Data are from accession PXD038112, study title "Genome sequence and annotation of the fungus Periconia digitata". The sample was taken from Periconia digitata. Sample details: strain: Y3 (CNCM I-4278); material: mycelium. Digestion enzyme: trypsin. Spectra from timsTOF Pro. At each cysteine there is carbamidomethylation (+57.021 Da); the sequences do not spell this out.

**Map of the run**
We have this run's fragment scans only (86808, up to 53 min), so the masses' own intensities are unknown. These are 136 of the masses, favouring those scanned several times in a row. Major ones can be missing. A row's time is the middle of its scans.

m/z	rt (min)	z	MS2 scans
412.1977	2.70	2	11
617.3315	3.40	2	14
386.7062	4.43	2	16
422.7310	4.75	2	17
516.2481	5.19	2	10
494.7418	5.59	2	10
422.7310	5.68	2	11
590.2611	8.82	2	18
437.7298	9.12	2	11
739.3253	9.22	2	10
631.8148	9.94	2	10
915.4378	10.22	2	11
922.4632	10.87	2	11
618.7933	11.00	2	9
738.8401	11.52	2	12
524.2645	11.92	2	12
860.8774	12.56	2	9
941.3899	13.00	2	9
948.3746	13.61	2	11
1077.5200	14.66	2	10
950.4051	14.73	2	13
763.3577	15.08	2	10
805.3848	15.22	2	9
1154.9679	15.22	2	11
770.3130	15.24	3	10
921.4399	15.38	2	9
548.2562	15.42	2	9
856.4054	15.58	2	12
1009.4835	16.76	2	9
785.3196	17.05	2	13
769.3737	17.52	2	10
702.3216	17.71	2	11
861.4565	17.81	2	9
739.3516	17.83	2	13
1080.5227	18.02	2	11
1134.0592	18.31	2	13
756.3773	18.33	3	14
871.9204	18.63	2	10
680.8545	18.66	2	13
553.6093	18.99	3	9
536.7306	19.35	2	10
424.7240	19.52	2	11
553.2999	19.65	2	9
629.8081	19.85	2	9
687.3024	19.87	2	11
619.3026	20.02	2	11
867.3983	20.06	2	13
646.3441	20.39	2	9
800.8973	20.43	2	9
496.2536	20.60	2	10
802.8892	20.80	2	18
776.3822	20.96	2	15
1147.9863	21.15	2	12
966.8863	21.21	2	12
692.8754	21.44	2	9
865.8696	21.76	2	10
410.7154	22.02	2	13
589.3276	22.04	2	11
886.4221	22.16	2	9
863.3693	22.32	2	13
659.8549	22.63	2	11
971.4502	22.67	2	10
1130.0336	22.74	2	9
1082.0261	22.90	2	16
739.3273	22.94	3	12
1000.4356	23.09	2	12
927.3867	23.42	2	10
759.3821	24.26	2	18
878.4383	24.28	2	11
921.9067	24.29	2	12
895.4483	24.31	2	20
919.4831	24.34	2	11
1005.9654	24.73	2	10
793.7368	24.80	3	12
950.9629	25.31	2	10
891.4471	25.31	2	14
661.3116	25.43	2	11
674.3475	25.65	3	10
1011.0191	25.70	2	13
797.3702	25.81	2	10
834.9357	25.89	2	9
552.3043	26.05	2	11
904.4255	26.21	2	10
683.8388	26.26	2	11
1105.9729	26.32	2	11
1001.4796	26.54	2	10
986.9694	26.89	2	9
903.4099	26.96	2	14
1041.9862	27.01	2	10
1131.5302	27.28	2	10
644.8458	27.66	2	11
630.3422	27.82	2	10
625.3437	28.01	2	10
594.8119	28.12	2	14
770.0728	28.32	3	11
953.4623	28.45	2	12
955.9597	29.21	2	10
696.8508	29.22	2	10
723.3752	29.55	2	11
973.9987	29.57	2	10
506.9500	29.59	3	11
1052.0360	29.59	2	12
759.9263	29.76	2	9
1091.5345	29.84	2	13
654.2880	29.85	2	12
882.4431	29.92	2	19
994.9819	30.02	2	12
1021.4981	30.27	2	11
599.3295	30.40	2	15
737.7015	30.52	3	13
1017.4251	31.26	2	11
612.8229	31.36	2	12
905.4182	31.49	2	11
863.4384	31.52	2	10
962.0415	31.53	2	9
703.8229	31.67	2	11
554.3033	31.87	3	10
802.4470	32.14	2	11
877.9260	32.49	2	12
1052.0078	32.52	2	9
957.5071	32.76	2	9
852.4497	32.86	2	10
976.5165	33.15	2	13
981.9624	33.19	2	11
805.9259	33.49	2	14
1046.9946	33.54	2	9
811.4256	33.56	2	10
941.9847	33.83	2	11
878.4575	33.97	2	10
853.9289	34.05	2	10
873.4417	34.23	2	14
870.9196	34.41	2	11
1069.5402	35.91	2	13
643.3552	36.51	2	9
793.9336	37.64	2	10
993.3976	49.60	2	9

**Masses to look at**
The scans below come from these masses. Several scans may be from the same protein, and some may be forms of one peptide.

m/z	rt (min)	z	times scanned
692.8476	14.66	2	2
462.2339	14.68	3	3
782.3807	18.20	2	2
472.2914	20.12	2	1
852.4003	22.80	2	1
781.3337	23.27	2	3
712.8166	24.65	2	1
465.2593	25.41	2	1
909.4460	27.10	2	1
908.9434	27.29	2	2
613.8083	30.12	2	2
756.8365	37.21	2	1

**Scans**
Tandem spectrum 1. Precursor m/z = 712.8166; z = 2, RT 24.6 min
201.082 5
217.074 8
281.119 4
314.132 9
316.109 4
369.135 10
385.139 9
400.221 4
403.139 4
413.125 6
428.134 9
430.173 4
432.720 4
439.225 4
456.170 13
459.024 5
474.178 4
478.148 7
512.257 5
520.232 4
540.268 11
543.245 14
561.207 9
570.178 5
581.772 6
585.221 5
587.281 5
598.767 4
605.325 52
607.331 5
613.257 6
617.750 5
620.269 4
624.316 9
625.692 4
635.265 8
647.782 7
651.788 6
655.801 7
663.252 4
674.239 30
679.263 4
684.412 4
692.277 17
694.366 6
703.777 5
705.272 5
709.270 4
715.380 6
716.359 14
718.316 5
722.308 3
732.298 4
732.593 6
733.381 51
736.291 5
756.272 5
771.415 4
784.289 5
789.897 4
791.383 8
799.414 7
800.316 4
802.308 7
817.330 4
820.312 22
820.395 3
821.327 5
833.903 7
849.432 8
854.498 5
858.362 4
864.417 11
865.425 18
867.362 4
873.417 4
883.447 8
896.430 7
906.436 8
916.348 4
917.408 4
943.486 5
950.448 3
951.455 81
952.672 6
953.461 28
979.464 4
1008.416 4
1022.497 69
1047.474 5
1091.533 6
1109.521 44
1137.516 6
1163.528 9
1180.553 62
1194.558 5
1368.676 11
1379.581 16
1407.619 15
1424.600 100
Suggested sequence: DEASASMQPVFDK, high
Protein: FAD-binding PCMH-type domain-containing protein (PDIGIT_LOCUS13729, A0A9W4XQH9)
Identified fragments: 316.11 = b3 | 385.14 = b4-18 | 403.14 = b4 | 432.72 = y7(2+) | 456.17 = b5-18 | 474.18 = b5 | 561.21 = b6 | 581.77 = y11-18(2+) | 605.33 = y5 | 674.24 = b7-18 | 715.38 = y6-18 | 716.36 = y6-17 | 733.38 = y6 | 802.31 = b8-18 | 820.31 = b8 | 864.42 = y7 | 951.46 = y8 | 1022.50 = y9 | 1091.53 = y10-18 | 1109.52 = y10 | 1163.53 = y11-17 | 1180.55 = y11

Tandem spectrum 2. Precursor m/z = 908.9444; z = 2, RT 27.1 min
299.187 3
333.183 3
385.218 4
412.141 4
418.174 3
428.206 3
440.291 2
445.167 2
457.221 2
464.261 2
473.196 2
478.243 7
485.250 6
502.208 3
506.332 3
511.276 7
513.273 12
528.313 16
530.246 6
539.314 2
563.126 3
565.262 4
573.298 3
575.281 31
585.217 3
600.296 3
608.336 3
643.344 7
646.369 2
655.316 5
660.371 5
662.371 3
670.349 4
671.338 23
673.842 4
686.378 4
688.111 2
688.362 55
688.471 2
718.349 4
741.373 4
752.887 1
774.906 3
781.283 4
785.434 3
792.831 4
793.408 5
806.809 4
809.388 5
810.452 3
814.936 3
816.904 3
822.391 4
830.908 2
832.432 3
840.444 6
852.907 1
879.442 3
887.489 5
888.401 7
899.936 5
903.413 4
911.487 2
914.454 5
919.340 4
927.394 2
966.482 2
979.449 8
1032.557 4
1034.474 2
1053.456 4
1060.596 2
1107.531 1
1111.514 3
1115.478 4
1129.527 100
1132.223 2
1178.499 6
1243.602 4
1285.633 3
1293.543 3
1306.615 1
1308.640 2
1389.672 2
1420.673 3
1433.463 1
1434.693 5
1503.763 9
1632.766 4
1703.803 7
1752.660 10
Suggested sequence: LANEFIPEGCSAPVQGK, high
Protein: FAD-binding PCMH-type domain-containing protein (PDIGIT_LOCUS13729, A0A9W4XQH9)
Identified fragments: 428.21 = b4 | 528.31 = y5 | 565.26 = y11(2+) | 575.28 = b5 | 660.37 = a6 | 670.35 = b6-18 | 671.34 = b6-17 | 686.38 = y7 | 688.36 = b6 | 785.43 = b7 | 816.90 = y15(2+) | 899.94 = prec-18(2+) | 914.45 = b8 | 1111.51 = y11-18 | 1129.53 = y11 | 1389.67 = y13 | 1632.77 = y15 | 1703.80 = y16

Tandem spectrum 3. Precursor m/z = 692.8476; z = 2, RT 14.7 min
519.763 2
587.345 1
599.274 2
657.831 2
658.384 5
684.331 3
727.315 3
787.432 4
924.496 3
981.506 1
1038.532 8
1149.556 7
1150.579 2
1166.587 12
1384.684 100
Suggested sequence: AFQGGHEAAEVLR, high
Protein: FAD-binding PCMH-type domain-containing protein (PDIGIT_LOCUS13729, A0A9W4XQH9)
Identified fragments: 519.76 = y10(2+) | 587.35 = y5 | 658.38 = y6 | 684.33 = prec-17(2+) | 727.32 = b7 | 787.43 = y7 | 924.50 = y8 | 981.51 = y9 | 1038.53 = y10 | 1149.56 = y11-17 | 1166.59 = y11 | 1384.68 = prec

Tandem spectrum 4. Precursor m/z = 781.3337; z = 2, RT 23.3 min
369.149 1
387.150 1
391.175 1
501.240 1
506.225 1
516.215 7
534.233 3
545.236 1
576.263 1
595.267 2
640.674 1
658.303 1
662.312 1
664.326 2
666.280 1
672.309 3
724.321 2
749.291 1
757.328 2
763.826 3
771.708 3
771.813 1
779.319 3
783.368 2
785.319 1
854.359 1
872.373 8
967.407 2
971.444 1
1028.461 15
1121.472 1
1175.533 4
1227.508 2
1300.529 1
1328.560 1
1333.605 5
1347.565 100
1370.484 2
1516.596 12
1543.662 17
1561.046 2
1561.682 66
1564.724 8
Suggested sequence: GGGGGTFGVNYEMTSK, fairly high
Protein: FAD-binding PCMH-type domain-containing protein (PDIGIT_LOCUS13729, A0A9W4XQH9)
Identified fragments: 369.15 = b6-18 | 506.23 = y9-17(2+) | 516.22 = b7-18 | 534.23 = b7 | 595.27 = y5 | 658.30 = y12-18(2+) | 672.31 = b9-18 | 724.32 = y14(2+) | 854.36 = y7-18 | 872.37 = y7 | 967.41 = b11 | 971.44 = y8 | 1028.46 = y9 | 1175.53 = y10 | 1227.51 = b13 | 1328.56 = b14 | 1333.61 = y12 | 1561.68 = prec

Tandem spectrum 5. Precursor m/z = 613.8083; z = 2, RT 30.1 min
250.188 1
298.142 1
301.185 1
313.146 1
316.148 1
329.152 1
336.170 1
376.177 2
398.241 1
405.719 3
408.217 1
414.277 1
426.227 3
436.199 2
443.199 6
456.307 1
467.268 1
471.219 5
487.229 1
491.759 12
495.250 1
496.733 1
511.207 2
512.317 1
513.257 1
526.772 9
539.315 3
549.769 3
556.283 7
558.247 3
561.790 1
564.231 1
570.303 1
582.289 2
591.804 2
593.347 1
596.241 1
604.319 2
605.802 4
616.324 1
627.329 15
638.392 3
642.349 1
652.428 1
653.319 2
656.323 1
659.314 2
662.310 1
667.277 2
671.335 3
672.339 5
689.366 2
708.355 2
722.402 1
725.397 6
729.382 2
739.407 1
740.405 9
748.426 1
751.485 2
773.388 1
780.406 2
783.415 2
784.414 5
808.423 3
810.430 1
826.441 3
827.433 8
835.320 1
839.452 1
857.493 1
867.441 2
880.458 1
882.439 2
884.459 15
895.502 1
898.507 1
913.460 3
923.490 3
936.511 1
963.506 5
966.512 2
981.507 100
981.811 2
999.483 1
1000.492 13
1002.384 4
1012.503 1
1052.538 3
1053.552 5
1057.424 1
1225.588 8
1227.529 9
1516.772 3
Suggested sequence: SSAPGSLALWTH, fairly high
Protein: FAD-binding PCMH-type domain-containing protein (PDIGIT_LOCUS13729, A0A9W4XQH9)
Identified fragments: 313.15 = int SAPG | 443.20 = y3 | 526.77 = y10(2+) | 539.32 = int PGSLAL | 556.28 = y4 | 570.30 = y11(2+) | 582.29 = b7-18 | 627.33 = y5 | 653.32 = b8-18 | 671.34 = b8 | 722.40 = y6-18 | 740.41 = y6 | 784.41 = b9 | 827.43 = y7 | 884.46 = y8 | 963.51 = y9-18 | 981.51 = y9 | 1052.54 = y10

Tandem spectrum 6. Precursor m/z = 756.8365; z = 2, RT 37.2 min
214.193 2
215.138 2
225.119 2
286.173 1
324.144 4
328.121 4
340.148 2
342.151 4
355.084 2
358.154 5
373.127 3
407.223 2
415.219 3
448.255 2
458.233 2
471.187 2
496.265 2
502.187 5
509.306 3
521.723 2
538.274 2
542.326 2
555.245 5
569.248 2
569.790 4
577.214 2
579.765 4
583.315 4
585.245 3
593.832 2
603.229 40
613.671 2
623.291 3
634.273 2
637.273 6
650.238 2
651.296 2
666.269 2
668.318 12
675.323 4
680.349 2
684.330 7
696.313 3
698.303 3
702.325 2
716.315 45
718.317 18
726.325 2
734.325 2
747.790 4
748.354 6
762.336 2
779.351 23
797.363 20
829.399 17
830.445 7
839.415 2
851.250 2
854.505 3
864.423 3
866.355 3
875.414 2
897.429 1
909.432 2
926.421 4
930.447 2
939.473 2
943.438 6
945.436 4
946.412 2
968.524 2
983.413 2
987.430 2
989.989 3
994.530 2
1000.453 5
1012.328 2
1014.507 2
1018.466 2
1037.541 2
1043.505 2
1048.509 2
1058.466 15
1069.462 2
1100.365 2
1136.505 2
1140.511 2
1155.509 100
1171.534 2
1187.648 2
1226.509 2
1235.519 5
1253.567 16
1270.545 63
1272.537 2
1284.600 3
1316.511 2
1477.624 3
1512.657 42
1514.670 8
Suggested sequence: EIDPDNLLTCWH, high
Protein: FAD-binding PCMH-type domain-containing protein (PDIGIT_LOCUS13729, A0A9W4XQH9)
Identified fragments: 215.14 = a2 | 225.12 = b2-18 | 324.14 = y2-18 | 340.15 = b3-18 | 342.15 = y2 | 358.15 = b3 | 502.19 = y3 | 569.25 = y9-18(2+) | 603.23 = y4 | 666.27 = b6-18 | 698.30 = y5-18 | 716.32 = y5 | 779.35 = b7-18 | 797.36 = b7 | 829.40 = y6 | 926.42 = y7-17 | 943.44 = y7 | 1058.47 = y8 | 1155.51 = y9 | 1171.53 = b10 | 1270.55 = y10

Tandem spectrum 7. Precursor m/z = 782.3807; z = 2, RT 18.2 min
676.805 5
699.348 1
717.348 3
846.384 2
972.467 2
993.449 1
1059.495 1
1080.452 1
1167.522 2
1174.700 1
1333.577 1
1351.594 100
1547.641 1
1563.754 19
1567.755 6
Suggested sequence: LVPSSSFEGAENQAK, fairly high
Protein: FAD-binding PCMH-type domain-containing protein (PDIGIT_LOCUS13729, A0A9W4XQH9)
Identified fragments: 717.35 = y7 | 846.38 = y8 | 993.45 = y9 | 1167.52 = y11 | 1333.58 = y13-18 | 1351.59 = y13 | 1563.75 = prec

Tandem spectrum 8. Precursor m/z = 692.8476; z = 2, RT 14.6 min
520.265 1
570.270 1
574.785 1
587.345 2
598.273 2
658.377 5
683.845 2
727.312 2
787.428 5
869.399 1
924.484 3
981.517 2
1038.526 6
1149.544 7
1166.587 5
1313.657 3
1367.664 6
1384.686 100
Same precursor as scan 3 and at about the same time. Shared peaks include that scan's b7, y5, y6, y7, y8, y9, y10 and y11.
Suggested sequence: AFQGGHEAAEVLR, high
Protein: FAD-binding PCMH-type domain-containing protein (PDIGIT_LOCUS13729, A0A9W4XQH9)
Identified fragments: 574.79 = y11-18(2+) | 587.35 = y5 | 598.27 = b6 | 658.38 = y6 | 683.85 = prec-18(2+) | 727.31 = b7 | 787.43 = y7 | 869.40 = b9 | 924.48 = y8 | 981.52 = y9 | 1038.53 = y10 | 1149.54 = y11-17 | 1166.59 = y11 | 1313.66 = y12 | 1384.69 = prec

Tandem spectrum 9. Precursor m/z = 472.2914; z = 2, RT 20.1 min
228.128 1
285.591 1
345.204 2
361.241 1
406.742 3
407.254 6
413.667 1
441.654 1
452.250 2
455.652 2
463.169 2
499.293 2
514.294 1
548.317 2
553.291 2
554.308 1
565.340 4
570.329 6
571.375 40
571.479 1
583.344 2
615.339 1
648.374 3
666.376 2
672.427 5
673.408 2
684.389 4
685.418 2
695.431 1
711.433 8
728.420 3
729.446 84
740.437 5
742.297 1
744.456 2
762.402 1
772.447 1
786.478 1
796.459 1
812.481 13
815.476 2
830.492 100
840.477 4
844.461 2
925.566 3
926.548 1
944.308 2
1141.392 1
Suggested sequence: ITGTPLTIK, fairly high
Protein: FAD-binding PCMH-type domain-containing protein (PDIGIT_LOCUS13729, A0A9W4XQH9)
Identified fragments: 361.24 = y3 | 406.74 = y8-18(2+) | 452.25 = b5-18 | 565.34 = b6-18 | 571.38 = y5 | 583.34 = b6 | 666.38 = b7-18 | 672.43 = y6 | 684.39 = b7 | 711.43 = y7-18 | 729.45 = y7 | 812.48 = y8-18 | 830.49 = y8

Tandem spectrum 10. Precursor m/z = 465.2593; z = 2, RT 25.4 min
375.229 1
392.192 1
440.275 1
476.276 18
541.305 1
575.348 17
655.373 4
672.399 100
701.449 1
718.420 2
Suggested sequence: AWPVTSLR, high
Protein: FAD-binding PCMH-type domain-containing protein (PDIGIT_LOCUS13729, A0A9W4XQH9)
Identified fragments: 375.23 = y3 | 476.28 = y4 | 575.35 = y5 | 655.37 = y6-17 | 672.40 = y6

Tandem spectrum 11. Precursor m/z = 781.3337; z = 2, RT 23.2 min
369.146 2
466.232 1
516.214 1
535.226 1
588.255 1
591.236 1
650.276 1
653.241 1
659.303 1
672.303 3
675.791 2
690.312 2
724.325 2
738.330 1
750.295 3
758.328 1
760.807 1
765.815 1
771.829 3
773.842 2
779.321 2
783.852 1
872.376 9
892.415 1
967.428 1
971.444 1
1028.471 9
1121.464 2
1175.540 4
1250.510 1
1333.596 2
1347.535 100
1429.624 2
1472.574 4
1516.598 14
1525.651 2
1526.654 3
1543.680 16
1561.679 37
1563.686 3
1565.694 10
Same precursor as scan 4 and at about the same time. Shared peaks include that scan's b11, y7, y8, y9, y10, y12 and y14(2+).
Suggested sequence: GGGGGTFGVNYEMTSK, fairly high
Protein: FAD-binding PCMH-type domain-containing protein (PDIGIT_LOCUS13729, A0A9W4XQH9)
Identified fragments: 369.15 = b6-18 | 466.23 = y4 | 516.21 = b7-18 | 672.30 = b9-18 | 690.31 = b9 | 724.33 = y14(2+) | 758.33 = y6 | 872.38 = y7 | 967.43 = b11 | 971.44 = y8 | 1028.47 = y9 | 1175.54 = y10 | 1333.60 = y12 | 1429.62 = y14-18 | 1561.68 = prec

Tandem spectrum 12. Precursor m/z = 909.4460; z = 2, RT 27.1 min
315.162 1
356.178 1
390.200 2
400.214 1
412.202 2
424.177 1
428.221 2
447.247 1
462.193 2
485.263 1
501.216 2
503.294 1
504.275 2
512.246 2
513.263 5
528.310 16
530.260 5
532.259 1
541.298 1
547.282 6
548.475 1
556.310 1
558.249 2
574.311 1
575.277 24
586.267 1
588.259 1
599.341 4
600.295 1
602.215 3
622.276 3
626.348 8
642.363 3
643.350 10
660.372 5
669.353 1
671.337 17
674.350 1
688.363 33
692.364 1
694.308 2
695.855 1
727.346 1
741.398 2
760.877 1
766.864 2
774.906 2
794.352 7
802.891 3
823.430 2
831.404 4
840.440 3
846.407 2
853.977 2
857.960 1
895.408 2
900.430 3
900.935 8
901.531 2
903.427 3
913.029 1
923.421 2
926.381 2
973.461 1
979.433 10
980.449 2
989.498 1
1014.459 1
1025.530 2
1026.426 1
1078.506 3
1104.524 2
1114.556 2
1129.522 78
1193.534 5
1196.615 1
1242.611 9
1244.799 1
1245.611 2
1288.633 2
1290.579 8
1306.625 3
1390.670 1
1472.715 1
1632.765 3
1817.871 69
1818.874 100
Suggested sequence: LANEFIPEGCSAPVQGK isolated at M+1, high
Protein: FAD-binding PCMH-type domain-containing protein (PDIGIT_LOCUS13729, A0A9W4XQH9)
Identified fragments: 315.16 = y3-17 | 390.20 = int EFI | 462.19 = int ANEF | 528.31 = y5 | 547.28 = a5 | 558.25 = b5-17 | 575.28 = b5 | 599.34 = y6 | 602.22 = int PEGCSA | 669.35 = y7-17 | 671.34 = b6-17 | 688.36 = b6 | 846.41 = y8 | 900.43 = prec-17(2+) | 900.94 = prec-17(2+) isotope | 903.43 = y9 | 1014.46 = y10-18 | 1129.52 = y11 | 1242.61 = y12 | 1632.77 = y15

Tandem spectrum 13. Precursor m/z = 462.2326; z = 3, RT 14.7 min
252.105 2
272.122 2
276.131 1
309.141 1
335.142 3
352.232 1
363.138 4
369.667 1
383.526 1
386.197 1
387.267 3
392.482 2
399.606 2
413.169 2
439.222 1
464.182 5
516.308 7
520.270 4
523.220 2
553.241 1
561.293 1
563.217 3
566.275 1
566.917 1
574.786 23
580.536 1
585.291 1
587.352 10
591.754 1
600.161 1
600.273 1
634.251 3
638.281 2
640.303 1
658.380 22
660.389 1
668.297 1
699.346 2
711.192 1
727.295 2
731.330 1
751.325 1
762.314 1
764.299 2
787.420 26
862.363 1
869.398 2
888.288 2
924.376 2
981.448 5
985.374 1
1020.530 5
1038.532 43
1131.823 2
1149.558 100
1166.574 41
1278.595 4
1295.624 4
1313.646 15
Same neutral mass as scan 3, at another charge and at about the same time. The peaks in common include that scan's y5, y6, y7, y10 and y11.
Suggested sequence: AFQGGHEAAEVLR, high
Protein: FAD-binding PCMH-type domain-containing protein (PDIGIT_LOCUS13729, A0A9W4XQH9)
Identified fragments: 252.11 = int GGH | 272.12 = int EAA | 276.13 = int FQ | 387.27 = y3 | 516.31 = y4 | 574.79 = y11-18(2+) | 587.35 = y5 | 658.38 = y6 | 787.42 = y7 | 1038.53 = y10 | 1149.56 = y11-17 | 1166.57 = y11 | 1295.62 = y12-18 | 1313.65 = y12

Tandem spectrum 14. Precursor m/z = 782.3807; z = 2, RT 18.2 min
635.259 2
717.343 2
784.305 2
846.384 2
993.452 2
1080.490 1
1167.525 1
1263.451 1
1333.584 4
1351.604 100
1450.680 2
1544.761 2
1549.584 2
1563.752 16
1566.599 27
Same precursor as scan 7 and at about the same time. Recurring here: scan 7's y7, y8, y9, y11 and y13.
Suggested sequence: LVPSSSFEGAENQAK, high
Protein: FAD-binding PCMH-type domain-containing protein (PDIGIT_LOCUS13729, A0A9W4XQH9)
Identified fragments: 635.26 = int PSSSFE | 717.34 = y7 | 846.38 = y8 | 993.45 = y9 | 1080.49 = y10 | 1167.53 = y11 | 1333.58 = y13-18 | 1351.60 = y13 | 1450.68 = y14 | 1563.75 = prec

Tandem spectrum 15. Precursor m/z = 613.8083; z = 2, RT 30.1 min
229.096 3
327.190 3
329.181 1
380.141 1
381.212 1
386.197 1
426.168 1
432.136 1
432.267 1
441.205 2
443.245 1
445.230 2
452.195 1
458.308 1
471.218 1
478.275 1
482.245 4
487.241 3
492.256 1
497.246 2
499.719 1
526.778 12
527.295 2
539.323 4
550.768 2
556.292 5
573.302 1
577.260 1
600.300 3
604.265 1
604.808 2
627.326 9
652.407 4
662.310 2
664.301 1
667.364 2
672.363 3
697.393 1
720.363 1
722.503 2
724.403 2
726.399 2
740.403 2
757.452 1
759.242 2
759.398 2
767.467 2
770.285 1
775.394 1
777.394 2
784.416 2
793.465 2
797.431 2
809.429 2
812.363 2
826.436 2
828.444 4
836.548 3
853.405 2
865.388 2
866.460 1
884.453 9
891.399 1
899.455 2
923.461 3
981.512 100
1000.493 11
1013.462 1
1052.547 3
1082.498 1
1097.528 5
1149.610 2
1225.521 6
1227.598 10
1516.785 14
Same precursor as scan 5 and at about the same time. Recurring here: scan 5's b9, y4, y5, y6, y8, y9, y10 and y10(2+).
Suggested sequence: SSAPGSLALWTH, fairly high
Protein: FAD-binding PCMH-type domain-containing protein (PDIGIT_LOCUS13729, A0A9W4XQH9)
Identified fragments: 329.18 = int GSLA | 526.78 = y10(2+) | 556.29 = y4 | 600.30 = b7 | 604.81 = prec-18(2+) | 627.33 = y5 | 740.40 = y6 | 784.42 = b9 | 809.43 = y7-18 | 866.46 = y8-18 | 884.45 = y8 | 981.51 = y9 | 1052.55 = y10

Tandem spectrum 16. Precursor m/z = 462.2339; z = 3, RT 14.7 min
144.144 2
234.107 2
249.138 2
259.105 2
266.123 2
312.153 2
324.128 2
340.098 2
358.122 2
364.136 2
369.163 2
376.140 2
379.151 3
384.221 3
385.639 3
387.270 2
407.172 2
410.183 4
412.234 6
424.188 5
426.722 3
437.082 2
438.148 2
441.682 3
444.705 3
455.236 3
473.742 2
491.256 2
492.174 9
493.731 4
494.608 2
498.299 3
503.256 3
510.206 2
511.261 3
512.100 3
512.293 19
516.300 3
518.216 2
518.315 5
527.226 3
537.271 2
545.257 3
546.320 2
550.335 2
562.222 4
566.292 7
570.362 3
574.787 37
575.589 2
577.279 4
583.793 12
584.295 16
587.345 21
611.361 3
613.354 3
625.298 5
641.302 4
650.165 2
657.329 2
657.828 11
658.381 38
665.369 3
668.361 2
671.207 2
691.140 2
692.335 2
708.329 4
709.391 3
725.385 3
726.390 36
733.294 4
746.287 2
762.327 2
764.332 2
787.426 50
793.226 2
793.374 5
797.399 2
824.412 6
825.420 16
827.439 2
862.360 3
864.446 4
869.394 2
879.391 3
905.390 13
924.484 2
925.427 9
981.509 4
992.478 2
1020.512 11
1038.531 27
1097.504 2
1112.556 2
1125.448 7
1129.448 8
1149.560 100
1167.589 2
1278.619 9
Same neutral mass as scan 3, at another charge and at about the same time. Recurring here: scan 3's y5, y6, y7, y8, y9 and y10.
Suggested sequence: AFQGGHEAAEVLR, high
Protein: FAD-binding PCMH-type domain-containing protein (PDIGIT_LOCUS13729, A0A9W4XQH9)
Identified fragments: 324.13 = int GHE | 387.27 = y3 | 491.26 = y9(2+) | 498.30 = y4-18 | 511.26 = y10-17(2+) | 574.79 = y11-18(2+) | 583.79 = y11(2+) | 584.30 = y11(2+) isotope | 587.35 = y5 | 657.33 = y12(2+) | 658.38 = y6 | 787.43 = y7 | 869.39 = b9 | 924.48 = y8 | 981.51 = y9 | 1020.51 = y10-18 | 1038.53 = y10 | 1097.50 = b11 | 1149.56 = y11-17

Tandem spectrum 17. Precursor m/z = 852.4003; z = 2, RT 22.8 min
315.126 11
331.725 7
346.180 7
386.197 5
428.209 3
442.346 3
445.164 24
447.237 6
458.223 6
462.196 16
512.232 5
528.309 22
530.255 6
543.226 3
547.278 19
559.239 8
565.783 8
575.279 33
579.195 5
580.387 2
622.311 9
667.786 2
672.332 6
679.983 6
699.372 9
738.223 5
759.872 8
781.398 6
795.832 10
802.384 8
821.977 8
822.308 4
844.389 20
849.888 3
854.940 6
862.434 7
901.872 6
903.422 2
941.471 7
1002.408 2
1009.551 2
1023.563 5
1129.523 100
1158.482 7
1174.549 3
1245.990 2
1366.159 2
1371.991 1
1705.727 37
Against scan 2, the neutral mass is about 113.09 Da lighter. Recurring here: that scan's y5 and y11. Shifted by that mass: that scan's b4 to 315.13 (b3 here), b5 to 462.20 (b4 here), b6 to 575.28 (b5 here), b7 to 672.33 (b6 here).
Suggested sequence: ANEFIPEGCSAPVQGK, fairly high
Protein: FAD-binding PCMH-type domain-containing protein (PDIGIT_LOCUS13729, A0A9W4XQH9)
Identified fragments: 315.13 = b3 | 445.16 = b4-17 | 462.20 = b4 | 528.31 = y5 | 575.28 = b5 | 672.33 = b6 | 759.87 = y14(2+) | 903.42 = y9 | 1129.52 = y11 | 1158.48 = b11-18

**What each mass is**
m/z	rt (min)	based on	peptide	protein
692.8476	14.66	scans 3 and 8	AFQGGHEAAEVLR	FAD-binding PCMH-type domain-containing protein (A0A9W4XQH9)
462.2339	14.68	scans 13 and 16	AFQGGHEAAEVLR	FAD-binding PCMH-type domain-containing protein (A0A9W4XQH9)
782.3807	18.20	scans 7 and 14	LVPSSSFEGAENQAK	FAD-binding PCMH-type domain-containing protein (A0A9W4XQH9)
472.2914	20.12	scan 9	ITGTPLTIK	FAD-binding PCMH-type domain-containing protein (A0A9W4XQH9)
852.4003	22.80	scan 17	ANEFIPEGCSAPVQGK	FAD-binding PCMH-type domain-containing protein (A0A9W4XQH9)
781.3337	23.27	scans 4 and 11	GGGGGTFGVNYEMTSK	FAD-binding PCMH-type domain-containing protein (A0A9W4XQH9)
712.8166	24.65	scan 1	DEASASMQPVFDK	FAD-binding PCMH-type domain-containing protein (A0A9W4XQH9)
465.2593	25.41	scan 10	AWPVTSLR	FAD-binding PCMH-type domain-containing protein (A0A9W4XQH9)
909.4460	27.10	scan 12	LANEFIPEGCSAPVQGK isolated at M+1	FAD-binding PCMH-type domain-containing protein (A0A9W4XQH9)
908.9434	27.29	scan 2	LANEFIPEGCSAPVQGK	FAD-binding PCMH-type domain-containing protein (A0A9W4XQH9)
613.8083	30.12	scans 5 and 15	SSAPGSLALWTH	FAD-binding PCMH-type domain-containing protein (A0A9W4XQH9)
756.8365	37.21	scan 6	EIDPDNLLTCWH	FAD-binding PCMH-type domain-containing protein (A0A9W4XQH9)

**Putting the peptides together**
- Scans 1, 2, 3, 4, 5, 6, 7, 8, 9, 10, 11, 12, 13, 14, 15, 16 and 17: 10 peptides of FAD-binding PCMH-type domain-containing protein (PDIGIT_LOCUS13729, A0A9W4XQH9). These scans cover residues 131-139, 149-160, 168-184, 271-294, 353-365, 410-424, 505-517 and 556-567 of its 586 residues.